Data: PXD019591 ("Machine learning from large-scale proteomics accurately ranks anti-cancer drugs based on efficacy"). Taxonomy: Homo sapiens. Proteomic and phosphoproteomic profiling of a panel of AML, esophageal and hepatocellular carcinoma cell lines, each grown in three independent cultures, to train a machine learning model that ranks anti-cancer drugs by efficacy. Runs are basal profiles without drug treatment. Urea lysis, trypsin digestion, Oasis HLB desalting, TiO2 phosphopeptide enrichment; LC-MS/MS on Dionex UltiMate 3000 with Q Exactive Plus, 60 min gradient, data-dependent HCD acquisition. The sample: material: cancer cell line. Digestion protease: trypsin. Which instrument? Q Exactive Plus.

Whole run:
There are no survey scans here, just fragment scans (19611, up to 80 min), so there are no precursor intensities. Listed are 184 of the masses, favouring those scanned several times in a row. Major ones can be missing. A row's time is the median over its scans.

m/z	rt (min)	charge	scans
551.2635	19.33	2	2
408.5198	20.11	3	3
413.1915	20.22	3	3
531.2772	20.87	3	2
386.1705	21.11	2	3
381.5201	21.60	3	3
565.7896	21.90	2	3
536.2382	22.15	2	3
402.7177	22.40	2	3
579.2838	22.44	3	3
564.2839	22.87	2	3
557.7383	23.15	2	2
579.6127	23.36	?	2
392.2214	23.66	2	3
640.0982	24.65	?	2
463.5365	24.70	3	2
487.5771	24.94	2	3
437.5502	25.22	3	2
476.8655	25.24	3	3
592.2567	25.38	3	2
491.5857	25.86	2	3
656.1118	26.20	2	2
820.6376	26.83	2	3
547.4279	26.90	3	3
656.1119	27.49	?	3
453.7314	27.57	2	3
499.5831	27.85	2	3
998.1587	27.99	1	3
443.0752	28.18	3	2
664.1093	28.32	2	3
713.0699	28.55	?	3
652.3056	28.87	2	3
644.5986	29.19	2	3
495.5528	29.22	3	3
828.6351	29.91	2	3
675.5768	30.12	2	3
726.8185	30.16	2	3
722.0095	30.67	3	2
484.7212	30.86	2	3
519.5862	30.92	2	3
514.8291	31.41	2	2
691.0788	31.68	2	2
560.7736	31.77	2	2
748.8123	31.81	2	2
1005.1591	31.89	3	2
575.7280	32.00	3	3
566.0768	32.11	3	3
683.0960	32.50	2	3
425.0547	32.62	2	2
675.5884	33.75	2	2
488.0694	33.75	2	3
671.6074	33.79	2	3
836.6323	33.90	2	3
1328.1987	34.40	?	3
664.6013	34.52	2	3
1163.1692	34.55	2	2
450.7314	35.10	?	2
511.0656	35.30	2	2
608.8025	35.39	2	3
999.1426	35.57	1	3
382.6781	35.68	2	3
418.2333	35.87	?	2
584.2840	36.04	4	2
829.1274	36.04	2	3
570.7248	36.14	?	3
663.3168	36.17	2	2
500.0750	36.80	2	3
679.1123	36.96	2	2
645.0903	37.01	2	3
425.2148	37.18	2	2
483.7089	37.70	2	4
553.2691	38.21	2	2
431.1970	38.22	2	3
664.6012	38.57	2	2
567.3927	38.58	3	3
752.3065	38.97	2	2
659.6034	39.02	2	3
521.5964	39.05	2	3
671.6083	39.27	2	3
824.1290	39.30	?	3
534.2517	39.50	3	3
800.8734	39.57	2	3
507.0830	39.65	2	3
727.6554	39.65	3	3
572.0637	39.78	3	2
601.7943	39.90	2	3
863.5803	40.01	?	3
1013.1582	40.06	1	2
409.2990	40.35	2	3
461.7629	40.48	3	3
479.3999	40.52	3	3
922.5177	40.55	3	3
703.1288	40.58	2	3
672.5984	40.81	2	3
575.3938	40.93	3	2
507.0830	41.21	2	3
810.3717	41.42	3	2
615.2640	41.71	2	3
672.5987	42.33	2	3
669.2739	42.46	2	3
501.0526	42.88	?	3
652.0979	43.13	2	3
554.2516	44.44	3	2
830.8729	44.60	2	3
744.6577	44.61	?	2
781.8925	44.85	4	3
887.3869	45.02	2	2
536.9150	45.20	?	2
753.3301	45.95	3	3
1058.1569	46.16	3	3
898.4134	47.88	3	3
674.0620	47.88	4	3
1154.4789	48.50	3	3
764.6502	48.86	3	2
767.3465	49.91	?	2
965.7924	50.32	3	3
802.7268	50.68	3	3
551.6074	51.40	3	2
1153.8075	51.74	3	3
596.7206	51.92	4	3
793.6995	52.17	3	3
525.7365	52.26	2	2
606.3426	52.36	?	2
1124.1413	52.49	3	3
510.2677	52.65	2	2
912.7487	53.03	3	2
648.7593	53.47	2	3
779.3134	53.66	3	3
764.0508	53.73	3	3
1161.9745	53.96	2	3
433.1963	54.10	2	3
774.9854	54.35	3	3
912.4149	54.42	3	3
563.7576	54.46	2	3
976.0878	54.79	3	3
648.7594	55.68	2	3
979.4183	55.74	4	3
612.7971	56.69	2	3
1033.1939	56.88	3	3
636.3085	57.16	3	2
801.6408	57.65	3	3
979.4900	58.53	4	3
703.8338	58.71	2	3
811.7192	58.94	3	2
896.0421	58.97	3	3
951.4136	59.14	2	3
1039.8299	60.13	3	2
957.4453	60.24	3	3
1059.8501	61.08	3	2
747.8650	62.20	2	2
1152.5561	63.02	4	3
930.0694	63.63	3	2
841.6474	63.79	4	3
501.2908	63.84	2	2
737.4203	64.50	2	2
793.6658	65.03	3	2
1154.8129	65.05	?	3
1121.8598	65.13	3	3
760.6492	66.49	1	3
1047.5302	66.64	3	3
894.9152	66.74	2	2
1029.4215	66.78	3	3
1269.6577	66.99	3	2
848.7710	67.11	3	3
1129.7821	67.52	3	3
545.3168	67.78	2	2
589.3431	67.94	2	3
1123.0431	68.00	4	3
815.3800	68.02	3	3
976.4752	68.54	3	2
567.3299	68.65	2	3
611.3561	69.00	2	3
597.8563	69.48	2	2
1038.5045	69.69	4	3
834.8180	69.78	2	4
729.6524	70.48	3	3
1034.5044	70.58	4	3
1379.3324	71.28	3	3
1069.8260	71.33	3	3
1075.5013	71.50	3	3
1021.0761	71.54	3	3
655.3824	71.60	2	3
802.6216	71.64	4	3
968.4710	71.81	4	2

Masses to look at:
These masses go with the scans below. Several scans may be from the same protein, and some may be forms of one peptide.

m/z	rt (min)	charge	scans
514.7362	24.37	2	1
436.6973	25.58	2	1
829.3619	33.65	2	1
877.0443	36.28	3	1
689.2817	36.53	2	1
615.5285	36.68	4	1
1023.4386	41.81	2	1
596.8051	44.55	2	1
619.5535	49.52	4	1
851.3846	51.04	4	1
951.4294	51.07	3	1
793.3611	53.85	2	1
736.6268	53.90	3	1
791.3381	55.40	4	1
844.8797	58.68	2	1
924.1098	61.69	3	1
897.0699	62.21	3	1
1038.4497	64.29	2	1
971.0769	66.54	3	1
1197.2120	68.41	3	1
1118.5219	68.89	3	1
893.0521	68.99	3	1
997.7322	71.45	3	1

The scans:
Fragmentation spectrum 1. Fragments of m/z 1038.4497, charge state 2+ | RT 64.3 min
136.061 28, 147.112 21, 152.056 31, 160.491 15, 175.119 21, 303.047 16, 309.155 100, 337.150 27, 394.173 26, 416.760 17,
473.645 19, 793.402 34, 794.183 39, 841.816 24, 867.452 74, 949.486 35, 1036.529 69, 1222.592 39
Ions assigned:
* 147.112 = y1
* 793.402 = y7
* 949.486 = y9
* 1036.529 = y10
* 1222.592 = y11
ID: ES(+79.97)GVGQTDWSGVEAGEFLK
Confidence: 60%
Runners-up: ESGVGQT(+79.97)DWSGVEAGEFLK (confidence 30%)
Protein: 182 kDa tankyrase-1-binding protein (TNKS1BP1, Q9C0C2)

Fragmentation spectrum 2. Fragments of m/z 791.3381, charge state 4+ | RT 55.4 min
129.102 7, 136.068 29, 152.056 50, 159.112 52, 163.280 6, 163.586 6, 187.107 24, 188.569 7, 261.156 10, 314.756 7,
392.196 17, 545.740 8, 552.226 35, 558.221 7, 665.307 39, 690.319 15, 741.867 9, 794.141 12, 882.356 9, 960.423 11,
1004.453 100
Ions assigned:
* 129.102 = y1-18
* 159.112 = a2
* 187.107 = b2
* 261.156 = y3
* 392.196 = y4
* 552.226 = y5
* 665.307 = y6
ID: SVT(+79.97)PDSLGHT(+79.97)PPARGEEELSNYIC(+57.02)MGGK
Confidence: 20%
Runners-up: SVT(+79.97)PDS(+79.97)LGHTPPARGEEELSNYIC(+57.02)MGGK (confidence 15%); SVT(+79.97)PDSLGHTPPARGEEELS(+79.97)NYIC(+57.02)MGGK (confidence 5%); SVTPDS(+79.97)LGHT(+79.97)PPARGEEELSNYIC(+57.02)MGGK (confidence 5%)
Protein: Insulin receptor substrate 1 (IRS1, P35568), if the peptide is right

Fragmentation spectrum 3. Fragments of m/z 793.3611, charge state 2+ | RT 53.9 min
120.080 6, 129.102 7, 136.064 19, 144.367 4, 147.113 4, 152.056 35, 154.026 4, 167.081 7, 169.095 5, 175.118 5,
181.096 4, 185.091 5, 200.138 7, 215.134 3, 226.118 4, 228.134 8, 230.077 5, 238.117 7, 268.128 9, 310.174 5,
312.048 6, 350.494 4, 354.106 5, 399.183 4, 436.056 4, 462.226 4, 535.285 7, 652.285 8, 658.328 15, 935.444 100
Ions assigned:
* 120.080 = imm. F
* 129.102 = y1-18
* 147.113 = y1
* 167.081 = internal PS-18
* 185.091 = internal PS
* 230.077 = internal DN
* 354.106 = b3
* 652.285 = y5
* 658.328 = y12-98^2
* 935.444 = y8
ID: ATT(+79.97)PSLPSVDNEFK
Confidence: 80%
Runners-up: ATTPS(+79.97)LPSVDNEFK (confidence 5%)
Protein: Actin remodeling regulator NHS (NHS, Q6T4R5)

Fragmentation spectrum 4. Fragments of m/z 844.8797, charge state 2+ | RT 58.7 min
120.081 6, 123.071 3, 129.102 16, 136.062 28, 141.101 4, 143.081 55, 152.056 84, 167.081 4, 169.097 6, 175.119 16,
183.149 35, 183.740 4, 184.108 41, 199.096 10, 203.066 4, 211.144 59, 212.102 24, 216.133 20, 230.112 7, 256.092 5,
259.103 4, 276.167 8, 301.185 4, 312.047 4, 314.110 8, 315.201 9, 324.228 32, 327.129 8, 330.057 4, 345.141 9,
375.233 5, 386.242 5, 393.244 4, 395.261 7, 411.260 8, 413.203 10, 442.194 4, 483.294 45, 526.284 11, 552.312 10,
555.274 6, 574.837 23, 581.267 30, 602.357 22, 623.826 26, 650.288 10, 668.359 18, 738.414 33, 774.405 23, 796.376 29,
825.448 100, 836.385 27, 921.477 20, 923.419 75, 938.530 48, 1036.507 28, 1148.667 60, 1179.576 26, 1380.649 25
Ions assigned:
* 129.102 = y1-18
* 143.081 = b2
* 212.102 = b3-18
* 216.133 = y2-98
* 230.112 = b3
* 314.110 = y2
* 315.201 = y3-98
* 324.228 = internal PLL
* 327.129 = b4-18
* 345.141 = b4
* 386.242 = y4-98
* 411.260 = internal PLLS
* 413.203 = internal SDPL
* 442.194 = b5
* 483.294 = y5-98
* 555.274 = b6
* 581.267 = y5
* 623.826 = y12-98^2
* 650.288 = y6-98
* 668.359 = b7
* 836.385 = y8-98
* 923.419 = y9-98
* 1036.507 = y10-98
ID: AASDPLLSSVS(+79.97)PAVS(+79.97)K
Confidence: 65%
Runners-up: AASDPLLSS(+79.97)VSPAVS(+79.97)K (confidence 30%)
Protein: Transcription factor E3 (TFE3, P19532)

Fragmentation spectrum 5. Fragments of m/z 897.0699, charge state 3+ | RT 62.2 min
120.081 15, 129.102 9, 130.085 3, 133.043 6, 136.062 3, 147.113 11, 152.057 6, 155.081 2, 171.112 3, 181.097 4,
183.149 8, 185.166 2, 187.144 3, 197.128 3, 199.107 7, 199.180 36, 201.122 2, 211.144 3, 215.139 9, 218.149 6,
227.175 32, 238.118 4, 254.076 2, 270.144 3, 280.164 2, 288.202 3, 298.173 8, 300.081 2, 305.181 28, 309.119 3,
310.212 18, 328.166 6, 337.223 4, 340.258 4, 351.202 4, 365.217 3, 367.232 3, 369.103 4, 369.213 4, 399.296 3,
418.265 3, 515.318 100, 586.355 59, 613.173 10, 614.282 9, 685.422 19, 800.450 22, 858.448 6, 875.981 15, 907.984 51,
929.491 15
Ions assigned:
* 120.081 = imm. F
* 129.102 = y1-18
* 130.085 = y1-17
* 133.043 = imm. C(cam)
* 147.113 = y1
* 171.112 = internal VA
* 181.097 = internal PT-18
* 183.149 = internal PL-28
* 187.144 = internal LT-28
* 197.128 = internal LT-18
* 199.107 = internal PT
* 199.180 = a2
* 201.122 = y2-17
* 211.144 = internal PL
* 215.139 = internal LT
* 218.149 = y2
* 227.175 = b2
* 270.144 = internal APT
* 280.164 = internal PLS-18
* 298.173 = internal PLS
* 305.181 = y3
* 340.258 = b3
* 369.213 = internal APLS
* 418.265 = y4
* 515.318 = y5
* 586.355 = y6
* 685.422 = y7
* 800.450 = y8
* 858.448 = b9
* 929.491 = y9
ID: LILTDSGSAPTFC(+57.02)S(+79.97)DDEDVAPLSAK
Confidence: 75%
Runners-up: LILTDSGSAPT(+79.97)FC(+57.02)SDDEDVAPLSAK (confidence 15%)
Protein: Protein FAM193A (FAM193A, P78312)

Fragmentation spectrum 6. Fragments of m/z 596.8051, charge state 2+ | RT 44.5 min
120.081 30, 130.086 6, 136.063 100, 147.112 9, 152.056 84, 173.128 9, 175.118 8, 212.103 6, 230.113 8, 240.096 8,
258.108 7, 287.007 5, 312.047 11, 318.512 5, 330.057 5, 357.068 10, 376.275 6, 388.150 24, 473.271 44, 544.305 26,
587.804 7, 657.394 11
Ions assigned: -
ID: no peptide assigned

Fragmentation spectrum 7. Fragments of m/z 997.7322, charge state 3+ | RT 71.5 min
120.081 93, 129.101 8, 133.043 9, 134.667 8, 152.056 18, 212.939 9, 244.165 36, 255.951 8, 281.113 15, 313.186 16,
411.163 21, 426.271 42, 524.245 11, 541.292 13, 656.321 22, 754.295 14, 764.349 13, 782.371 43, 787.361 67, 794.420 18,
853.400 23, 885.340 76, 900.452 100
Ions assigned:
* 120.081 = imm. F
* 129.101 = y1-18
* 133.043 = imm. C(cam)
* 244.165 = y2
* 313.186 = y3-98
* 411.163 = y3
* 426.271 = y4-98
* 524.245 = y4
* 541.292 = y5-98
* 656.321 = y6-98
* 754.295 = y6
* 782.371 = b9-98
* 787.361 = y7-98
* 853.400 = b10-98
* 885.340 = y7
* 900.452 = y8-98
ID: GSATAES(+79.97)PVAC(+57.02)SNSC(+57.02)SSFILMDDLS(+79.97)PK
Confidence: 60%
Runners-up: GS(+79.97)ATAESPVAC(+57.02)SNSC(+57.02)SSFILMDDLS(+79.97)PK (confidence 10%); GSAT(+79.97)AESPVAC(+57.02)SNSC(+57.02)SSFILMDDLS(+79.97)PK (confidence 10%)
Protein: PABIR family member 2 (PABIR2, Q7Z309)

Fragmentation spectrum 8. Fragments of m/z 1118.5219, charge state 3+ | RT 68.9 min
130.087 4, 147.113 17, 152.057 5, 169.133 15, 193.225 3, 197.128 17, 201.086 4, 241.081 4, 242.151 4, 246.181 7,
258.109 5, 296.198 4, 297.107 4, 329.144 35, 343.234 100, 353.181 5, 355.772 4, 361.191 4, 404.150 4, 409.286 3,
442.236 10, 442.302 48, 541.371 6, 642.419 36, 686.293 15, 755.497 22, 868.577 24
Ions assigned:
* 130.087 = y1-17
* 147.113 = y1
* 169.133 = internal VP-28
* 197.128 = internal VP
* 201.086 = b2
* 242.151 = internal QI
* 246.181 = y2
* 258.109 = internal EQ
* 296.198 = internal VVP
* 329.144 = b3
* 343.234 = y3
* 442.236 = b4
* 442.302 = y4
* 541.371 = y5
* 642.419 = y6
* 686.293 = b6
* 755.497 = y7
* 868.577 = y8
ID: AEQIEDINNTGTESASEEGDDS(+79.97)LLITVVPVK
Confidence: 45%
Runners-up: AEQIEDINNTGTESAS(+79.97)EEGDDSLLITVVPVK (confidence 15%); AEQIEDINNTGTES(+79.97)ASEEGDDSLLITVVPVK (confidence 15%); AEQIEDINNT(+79.97)GTESASEEGDDSLLITVVPVK (confidence 10%)
Protein: Nexilin (NEXN, Q0ZGT2), if the peptide is right

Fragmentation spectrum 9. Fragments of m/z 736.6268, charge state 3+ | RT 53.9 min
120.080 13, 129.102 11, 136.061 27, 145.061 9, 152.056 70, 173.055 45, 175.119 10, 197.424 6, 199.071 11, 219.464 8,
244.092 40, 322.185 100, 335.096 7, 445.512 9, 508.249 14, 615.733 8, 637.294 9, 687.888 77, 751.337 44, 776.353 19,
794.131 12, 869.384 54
Ions assigned:
* 120.080 = imm. F
* 145.061 = a2
* 173.055 = b2
* 175.119 = y1
* 244.092 = b3
* 322.185 = y2
* 508.249 = y4
* 637.294 = y5
* 751.337 = y6
* 776.353 = y13-98^2
* 869.384 = y14-98^2
ID: DGAEWSRDS(+79.97)MEINEADFR
Confidence: 55%
Runners-up: DGAEWS(+79.97)RDSMEINEADFR (confidence 45%)
Protein: Brefeldin A-inhibited guanine nucleotide-exchange protein 3 (ARFGEF3, Q5TH69)

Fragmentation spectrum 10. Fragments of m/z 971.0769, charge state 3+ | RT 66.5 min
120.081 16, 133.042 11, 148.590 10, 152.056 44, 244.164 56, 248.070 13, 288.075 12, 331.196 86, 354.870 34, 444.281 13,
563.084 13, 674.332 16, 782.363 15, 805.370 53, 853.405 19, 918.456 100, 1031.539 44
Ions assigned:
* 120.081 = imm. F
* 133.042 = imm. C(cam)
* 244.164 = y2
* 248.070 = internal C(+57.02)S
* 331.196 = y3
* 444.281 = y4
* 674.332 = y6
* 782.363 = b9-98
* 805.370 = y7
* 853.405 = b10-98
* 918.456 = y8
* 1031.539 = y9
ID: GSATAES(+79.97)PVAC(+57.02)SNSC(+57.02)SSFILMDDLSPK
Confidence: 60%
Runners-up: GS(+79.97)ATAESPVAC(+57.02)SNSC(+57.02)SSFILMDDLSPK (confidence 15%); GSAT(+79.97)AESPVAC(+57.02)SNSC(+57.02)SSFILMDDLSPK (confidence 10%)
Protein: PABIR family member 2 (PABIR2, Q7Z309)

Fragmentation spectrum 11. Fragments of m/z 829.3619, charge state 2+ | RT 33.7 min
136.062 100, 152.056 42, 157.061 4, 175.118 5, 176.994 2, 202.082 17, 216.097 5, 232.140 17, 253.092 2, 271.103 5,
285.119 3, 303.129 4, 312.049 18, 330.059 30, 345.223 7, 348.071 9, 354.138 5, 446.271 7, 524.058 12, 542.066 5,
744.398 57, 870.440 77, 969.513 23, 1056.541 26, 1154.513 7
Ions assigned:
* 175.118 = y1
* 202.082 = b2
* 216.097 = internal NT
* 232.140 = y2
* 271.103 = b3-18
* 285.119 = internal SNT-18
* 303.129 = internal SNT
* 345.223 = y3
* 446.271 = y4
* 744.398 = y7
* 870.440 = y9-98
* 969.513 = y10-98
* 1056.541 = y11-98
* 1154.513 = y11
ID: NSSNTSVGS(+79.97)PSNTIGR
Confidence: 99%
Runners-up: none
Protein: CLIP-associating protein 1 (CLASP1, Q7Z460)

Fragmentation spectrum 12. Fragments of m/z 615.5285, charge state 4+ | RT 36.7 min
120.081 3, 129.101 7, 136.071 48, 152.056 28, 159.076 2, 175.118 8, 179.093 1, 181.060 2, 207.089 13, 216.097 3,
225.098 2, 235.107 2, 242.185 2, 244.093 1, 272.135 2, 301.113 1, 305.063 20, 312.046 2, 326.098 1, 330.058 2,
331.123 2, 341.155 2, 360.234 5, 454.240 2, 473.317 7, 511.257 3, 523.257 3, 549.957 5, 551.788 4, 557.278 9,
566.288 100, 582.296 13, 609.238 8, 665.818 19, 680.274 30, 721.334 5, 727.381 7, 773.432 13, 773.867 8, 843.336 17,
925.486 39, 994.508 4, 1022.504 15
Ions assigned:
* 175.118 = y1
* 272.135 = b2
* 301.113 = internal DAN
* 331.123 = internal SQD
* 341.155 = b3-98
* 360.234 = y3
* 454.240 = b4-98
* 473.317 = y4
* 511.257 = b5-98
* 582.296 = b6-98
* 609.238 = b5
* 665.818 = y12^2
* 680.274 = b6
* 721.334 = y13-17^2
* 843.336 = b7
ID: RDS(+79.97)LGAYASQDANEQGQDLGKR
Confidence: 99%
Runners-up: none
Protein: 182 kDa tankyrase-1-binding protein (TNKS1BP1, Q9C0C2)

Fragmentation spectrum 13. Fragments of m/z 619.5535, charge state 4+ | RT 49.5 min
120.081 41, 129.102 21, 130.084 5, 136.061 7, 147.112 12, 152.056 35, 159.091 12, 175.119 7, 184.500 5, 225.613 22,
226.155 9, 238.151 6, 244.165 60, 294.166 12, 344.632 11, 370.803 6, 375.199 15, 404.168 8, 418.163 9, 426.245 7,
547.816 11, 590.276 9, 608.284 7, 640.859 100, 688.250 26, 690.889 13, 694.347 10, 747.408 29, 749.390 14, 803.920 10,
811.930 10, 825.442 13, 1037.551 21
Ions assigned:
* 120.081 = imm. F
* 129.102 = y1-18
* 130.084 = y1-17
* 147.112 = y1
* 159.091 = imm. W
* 225.613 = b4-98^2
* 226.155 = y2-18
* 244.165 = y2
* 294.166 = b2
* 344.632 = b6-18^2
* 418.163 = b7-18^2
* 547.816 = y11^2
* 608.284 = b6-98
* 640.859 = y12^2
* 688.250 = b6-18
* 747.408 = y14^2
* 811.930 = y15^2
* 825.442 = y9
ID: RHSS(+79.97)ASFENVWLRPGELGGAPK
Confidence: 45%
Runners-up: RHS(+79.97)SASFENVWLRPGELGGAPK (confidence 40%)
Protein: Insulin receptor substrate 1 (IRS1, P35568)

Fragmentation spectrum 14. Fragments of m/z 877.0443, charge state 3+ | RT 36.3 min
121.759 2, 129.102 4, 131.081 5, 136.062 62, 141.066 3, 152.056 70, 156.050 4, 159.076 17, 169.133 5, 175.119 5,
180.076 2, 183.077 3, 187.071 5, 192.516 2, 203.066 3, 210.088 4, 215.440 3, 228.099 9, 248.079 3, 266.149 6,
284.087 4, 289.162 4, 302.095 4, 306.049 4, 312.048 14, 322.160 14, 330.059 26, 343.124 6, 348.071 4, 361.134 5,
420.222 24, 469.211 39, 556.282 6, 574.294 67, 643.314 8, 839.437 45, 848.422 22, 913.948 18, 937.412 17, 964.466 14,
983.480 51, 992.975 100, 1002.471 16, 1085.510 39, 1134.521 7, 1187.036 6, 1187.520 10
Ions assigned:
* 131.081 = a2
* 141.066 = b2-18
* 159.076 = b2
* 175.119 = y1
* 187.071 = internal GE
* 203.066 = internal SD
* 228.099 = b3-18
* 284.087 = internal DGE-18
* 289.162 = y2
* 302.095 = internal DGE
* 322.160 = y6-98^2
* 343.124 = b4-18
* 361.134 = b4
* 420.222 = y8-98^2
* 469.211 = y8^2
* 556.282 = y5-18
* 574.294 = y5
* 643.314 = y6-98
* 839.437 = y8-98
* 848.422 = y17-98^2
* 913.948 = y18-98^2
* 937.412 = y8
* 964.466 = y19-98^2
* 983.480 = y10-98
* 992.975 = y20-98^2
* 1187.036 = y24-98^2
ID: ASSDGEGTMSRPASVDGSPVS(+79.97)PSTNR
Confidence: 90%
Runners-up: none
Protein: Insulin receptor substrate 1 (IRS1, P35568)

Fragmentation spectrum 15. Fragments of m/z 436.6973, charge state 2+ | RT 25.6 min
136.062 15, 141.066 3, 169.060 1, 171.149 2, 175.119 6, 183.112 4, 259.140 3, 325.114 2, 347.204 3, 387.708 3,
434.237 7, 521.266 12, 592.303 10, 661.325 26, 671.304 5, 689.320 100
Ions assigned:
* 175.119 = y1
* 183.112 = b2-98
* 259.140 = y2-17
* 347.204 = y3
* 387.708 = prec-98^2
* 434.237 = y4
* 521.266 = y5
* 592.303 = y6
* 661.325 = y7-98
ID: IS(+79.97)ASSATR
Confidence: 99%
Runners-up: none
Protein: Paxillin (PXN, P49023)

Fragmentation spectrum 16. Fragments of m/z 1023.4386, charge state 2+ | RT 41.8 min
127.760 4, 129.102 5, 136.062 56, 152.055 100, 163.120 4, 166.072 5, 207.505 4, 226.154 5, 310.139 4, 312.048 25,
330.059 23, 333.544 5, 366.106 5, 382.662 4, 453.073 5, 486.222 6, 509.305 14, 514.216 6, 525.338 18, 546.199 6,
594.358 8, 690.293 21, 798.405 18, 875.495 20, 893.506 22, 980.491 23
Ions assigned:
* 226.154 = b2
* 525.338 = b5
* 594.358 = b6-98
* 690.293 = y7
* 893.506 = b9-98
ID: KPVTVS(+79.97)PTTPTS(+79.97)PTEGEAS
Confidence: 50%
Runners-up: KPVTVSPTT(+79.97)PTS(+79.97)PTEGEAS (confidence 20%); KPVTVS(+79.97)PTTPT(+79.97)SPTEGEAS (confidence 5%); KPVTVSPT(+79.97)TPTS(+79.97)PTEGEAS (confidence 5%)
Protein: Cytoplasmic dynein 1 light intermediate chain 1 (DYNC1LI1, Q9Y6G9), if the peptide is right

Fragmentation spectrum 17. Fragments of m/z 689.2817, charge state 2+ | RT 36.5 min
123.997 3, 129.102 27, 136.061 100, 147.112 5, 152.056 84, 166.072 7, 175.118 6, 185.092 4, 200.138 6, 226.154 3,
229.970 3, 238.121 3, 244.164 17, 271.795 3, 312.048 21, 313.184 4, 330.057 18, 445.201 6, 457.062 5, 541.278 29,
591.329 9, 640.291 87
Ions assigned:
* 129.102 = y1-18
* 147.112 = y1
* 226.154 = y2-18
* 244.164 = y2
* 313.184 = y3-98
* 445.201 = b5
* 541.278 = y5-98
* 640.291 = prec-98^2
ID: KGSGDYMPMS(+79.97)PK
Confidence: 90%
Runners-up: none
Protein: Insulin receptor substrate 1 (IRS1, P35568)

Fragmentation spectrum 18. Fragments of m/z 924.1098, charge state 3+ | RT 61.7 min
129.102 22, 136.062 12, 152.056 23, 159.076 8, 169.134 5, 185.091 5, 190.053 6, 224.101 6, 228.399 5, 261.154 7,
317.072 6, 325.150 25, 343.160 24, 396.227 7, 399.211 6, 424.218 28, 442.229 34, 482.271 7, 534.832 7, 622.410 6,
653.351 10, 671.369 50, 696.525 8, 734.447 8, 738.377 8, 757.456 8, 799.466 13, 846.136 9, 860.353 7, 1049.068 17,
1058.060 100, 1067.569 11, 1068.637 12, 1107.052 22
Ions assigned:
* 129.102 = y1-18
* 159.076 = b2
* 261.154 = y2
* 343.160 = b4-18
* 442.229 = b5-18
* 653.351 = y6-18
* 671.369 = y6
* 799.466 = y7
* 1068.637 = y10
* 1107.052 = y20-98^2
ID: TGTTVPES(+79.97)IHS(+79.97)FIGDGLVKPEALNK
Confidence: 75%
Runners-up: none
Protein: Serine/threonine-protein kinase mTOR (MTOR, P42345), if the peptide is right

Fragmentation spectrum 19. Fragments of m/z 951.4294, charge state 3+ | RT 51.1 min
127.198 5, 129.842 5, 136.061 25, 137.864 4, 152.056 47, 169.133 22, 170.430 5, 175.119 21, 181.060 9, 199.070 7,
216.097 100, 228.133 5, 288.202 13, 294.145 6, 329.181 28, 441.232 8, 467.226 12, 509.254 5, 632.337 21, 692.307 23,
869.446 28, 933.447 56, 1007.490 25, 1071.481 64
Ions assigned:
* 175.119 = y1
* 199.070 = b2-17
* 216.097 = b2
* 288.202 = y2
* 329.181 = b3
* 441.232 = internal PTLE
* 467.226 = y8^2
* 632.337 = y5
* 692.307 = y12^2
* 869.446 = y8-64
* 933.447 = y8
ID: SQLPTLEQDGGTQNPVSS(+79.97)PGM(+15.99)SQELR
Confidence: 70%
Runners-up: SQLPTLEQDGGTQNPVS(+79.97)SPGM(+15.99)SQELR (confidence 15%)
Protein: Transcriptional coactivator YAP1 (YAP1, P46937)

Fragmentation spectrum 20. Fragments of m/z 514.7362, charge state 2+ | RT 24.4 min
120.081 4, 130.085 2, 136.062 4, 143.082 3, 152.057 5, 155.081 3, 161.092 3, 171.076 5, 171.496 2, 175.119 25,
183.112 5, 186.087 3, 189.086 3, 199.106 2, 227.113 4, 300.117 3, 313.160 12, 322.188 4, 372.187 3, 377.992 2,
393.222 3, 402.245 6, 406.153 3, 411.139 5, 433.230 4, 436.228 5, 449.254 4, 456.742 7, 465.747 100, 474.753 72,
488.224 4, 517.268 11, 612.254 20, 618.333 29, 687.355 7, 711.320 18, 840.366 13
Ions assigned:
* 120.081 = imm. F
* 175.119 = y1
* 227.113 = b2-17
* 313.160 = b3-98
* 322.188 = y2
* 393.222 = y3
* 411.139 = b3
* 465.747 = prec-98^2
* 618.333 = y5
* 687.355 = y6-98
ID: SRS(+79.97)PQAFR
Confidence: 95%
Runners-up: none
Protein: E3 ubiquitin-protein ligase RBBP6 (RBBP6, Q7Z6E9)

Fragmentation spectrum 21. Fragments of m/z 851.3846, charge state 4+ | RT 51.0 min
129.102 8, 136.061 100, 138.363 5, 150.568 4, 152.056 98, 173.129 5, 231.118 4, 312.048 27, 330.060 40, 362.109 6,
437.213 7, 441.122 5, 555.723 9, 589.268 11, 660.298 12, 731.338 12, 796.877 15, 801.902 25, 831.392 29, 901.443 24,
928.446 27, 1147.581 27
Ions assigned:
* 129.102 = b2^2
* 362.109 = internal PPS(+79.97)
* 589.268 = y7
* 660.298 = y8
* 731.338 = y9
* 796.877 = y17^2
* 831.392 = y18-98^2
* 901.443 = y11
* 928.446 = y20-98^2
ID: KKGDGVLDS(+79.97)PDSGLPPS(+79.97)PSPSHWGLAAGGGGGER
Confidence: 45%
Runners-up: KKGDGVLDSPDS(+79.97)GLPPS(+79.97)PSPSHWGLAAGGGGGER (confidence 10%)
Protein: Refilin-B (RFLNB, Q8N5W9), if the peptide is right

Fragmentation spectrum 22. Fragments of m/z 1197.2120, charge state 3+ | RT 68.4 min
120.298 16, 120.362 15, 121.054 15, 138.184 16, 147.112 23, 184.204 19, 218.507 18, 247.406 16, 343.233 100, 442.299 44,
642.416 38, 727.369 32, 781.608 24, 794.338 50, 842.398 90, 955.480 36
Ions assigned:
* 147.112 = y1
* 343.233 = y3
* 442.299 = y4
* 642.416 = y6
* 727.369 = b6
* 842.398 = b7
* 955.480 = b8
ID: RAEQIEDINNTGTES(+79.97)ASEEGDDS(+79.97)LLITVVPVK
Confidence: 10%
Runners-up: RAEQIEDINNTGTESAS(+79.97)EEGDDS(+79.97)LLITVVPVK (confidence 10%); RAEQIEDINNTGTES(+79.97)AS(+79.97)EEGDDSLLITVVPVK (confidence 5%); RAEQIEDINNT(+79.97)GTESASEEGDDS(+79.97)LLITVVPVK (confidence 5%)
Protein: Nexilin (NEXN, Q0ZGT2), if the peptide is right

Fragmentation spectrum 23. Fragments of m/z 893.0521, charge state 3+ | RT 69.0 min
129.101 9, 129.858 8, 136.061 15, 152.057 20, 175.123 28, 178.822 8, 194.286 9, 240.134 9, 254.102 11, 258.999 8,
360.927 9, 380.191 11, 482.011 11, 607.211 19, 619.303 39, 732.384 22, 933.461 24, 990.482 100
Ions assigned:
* 240.134 = b2
* 380.191 = b4-98
* 607.211 = b5
* 619.303 = y5
* 732.384 = y6
* 933.461 = y8
* 990.482 = y9
ID: (-17.03)-QKS(+79.97)AEPS(+79.97)PTVMSTSLGSNLSELDR
Confidence: 45%
Runners-up: (-17.03)-QKS(+79.97)AEPSPTVMS(+79.97)TSLGSNLSELDR (confidence 15%); (-17.03)-QKS(+79.97)AEPSPTVMSTS(+79.97)LGSNLSELDR (confidence 10%); (-17.03)-QKS(+79.97)AEPSPTVMST(+79.97)SLGSNLSELDR (confidence 10%)
Protein: Paxillin (PXN, P49023), if the peptide is right

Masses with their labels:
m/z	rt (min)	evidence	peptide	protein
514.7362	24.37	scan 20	SRS(+79.97)PQAFR	RBBP6
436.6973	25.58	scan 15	IS(+79.97)ASSATR	PXN
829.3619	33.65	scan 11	NSSNTSVGS(+79.97)PSNTIGR	CLASP1
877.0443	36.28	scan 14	ASSDGEGTMSRPASVDGSPVS(+79.97)PSTNR	IRS1
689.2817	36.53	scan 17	KGSGDYMPMS(+79.97)PK	IRS1
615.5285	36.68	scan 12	RDS(+79.97)LGAYASQDANEQGQDLGKR	TNKS1BP1
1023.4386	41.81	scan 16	KPVTVS(+79.97)PTTPTS(+79.97)PTEGEAS (only a guess)	DYNC1LI1, if the peptide is right
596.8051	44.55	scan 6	unknown	-
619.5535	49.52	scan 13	RHSS(+79.97)ASFENVWLRPGELGGAPK (site uncertain)	IRS1
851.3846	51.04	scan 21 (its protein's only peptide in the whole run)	KKGDGVLDS(+79.97)PDSGLPPS(+79.97)PSPSHWGLAAGGGGGER (only a guess)	RFLNB, if the peptide is right (rests on one peptide)
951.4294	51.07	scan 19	SQLPTLEQDGGTQNPVSS(+79.97)PGM(+15.99)SQELR (site uncertain)	YAP1
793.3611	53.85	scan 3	ATT(+79.97)PSLPSVDNEFK (site uncertain)	NHS
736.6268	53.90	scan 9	DGAEWSRDS(+79.97)MEINEADFR (site uncertain)	ARFGEF3
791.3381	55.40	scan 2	SVT(+79.97)PDSLGHT(+79.97)PPARGEEELSNYIC(+57.02)MGGK (only a guess)	IRS1, if the peptide is right
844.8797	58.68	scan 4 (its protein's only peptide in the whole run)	AASDPLLSSVS(+79.97)PAVS(+79.97)K (site uncertain)	TFE3 (rests on one peptide)
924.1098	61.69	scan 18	TGTTVPES(+79.97)IHS(+79.97)FIGDGLVKPEALNK (uncertain)	MTOR, if the peptide is right
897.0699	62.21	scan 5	LILTDSGSAPTFC(+57.02)S(+79.97)DDEDVAPLSAK (site uncertain)	FAM193A
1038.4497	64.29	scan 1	ES(+79.97)GVGQTDWSGVEAGEFLK (site uncertain)	TNKS1BP1
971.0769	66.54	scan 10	GSATAES(+79.97)PVAC(+57.02)SNSC(+57.02)SSFILMDDLSPK (site uncertain)	PABIR2
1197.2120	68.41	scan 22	RAEQIEDINNTGTES(+79.97)ASEEGDDS(+79.97)LLITVVPVK (only a guess)	NEXN, if the peptide is right
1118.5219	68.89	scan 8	AEQIEDINNTGTESASEEGDDS(+79.97)LLITVVPVK (only a guess)	NEXN, if the peptide is right
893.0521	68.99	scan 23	(-17.03)-QKS(+79.97)AEPS(+79.97)PTVMSTSLGSNLSELDR (only a guess)	PXN, if the peptide is right
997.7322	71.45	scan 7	GSATAES(+79.97)PVAC(+57.02)SNSC(+57.02)SSFILMDDLS(+79.97)PK (site uncertain)	PABIR2

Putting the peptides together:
- Scans 1 and 12: 2 peptides of 182 kDa tankyrase-1-binding protein (TNKS1BP1, Q9C0C2). These scans cover residues 891-912 and 1252-1270 of its 1729 residues.
- Scans 13, 14 and 17: 3 peptides of Insulin receptor substrate 1 (IRS1, P35568). These scans cover residues 328-353, 627-638 and 1140-1161 of its 1242 residues. Scan 2 may belong here too.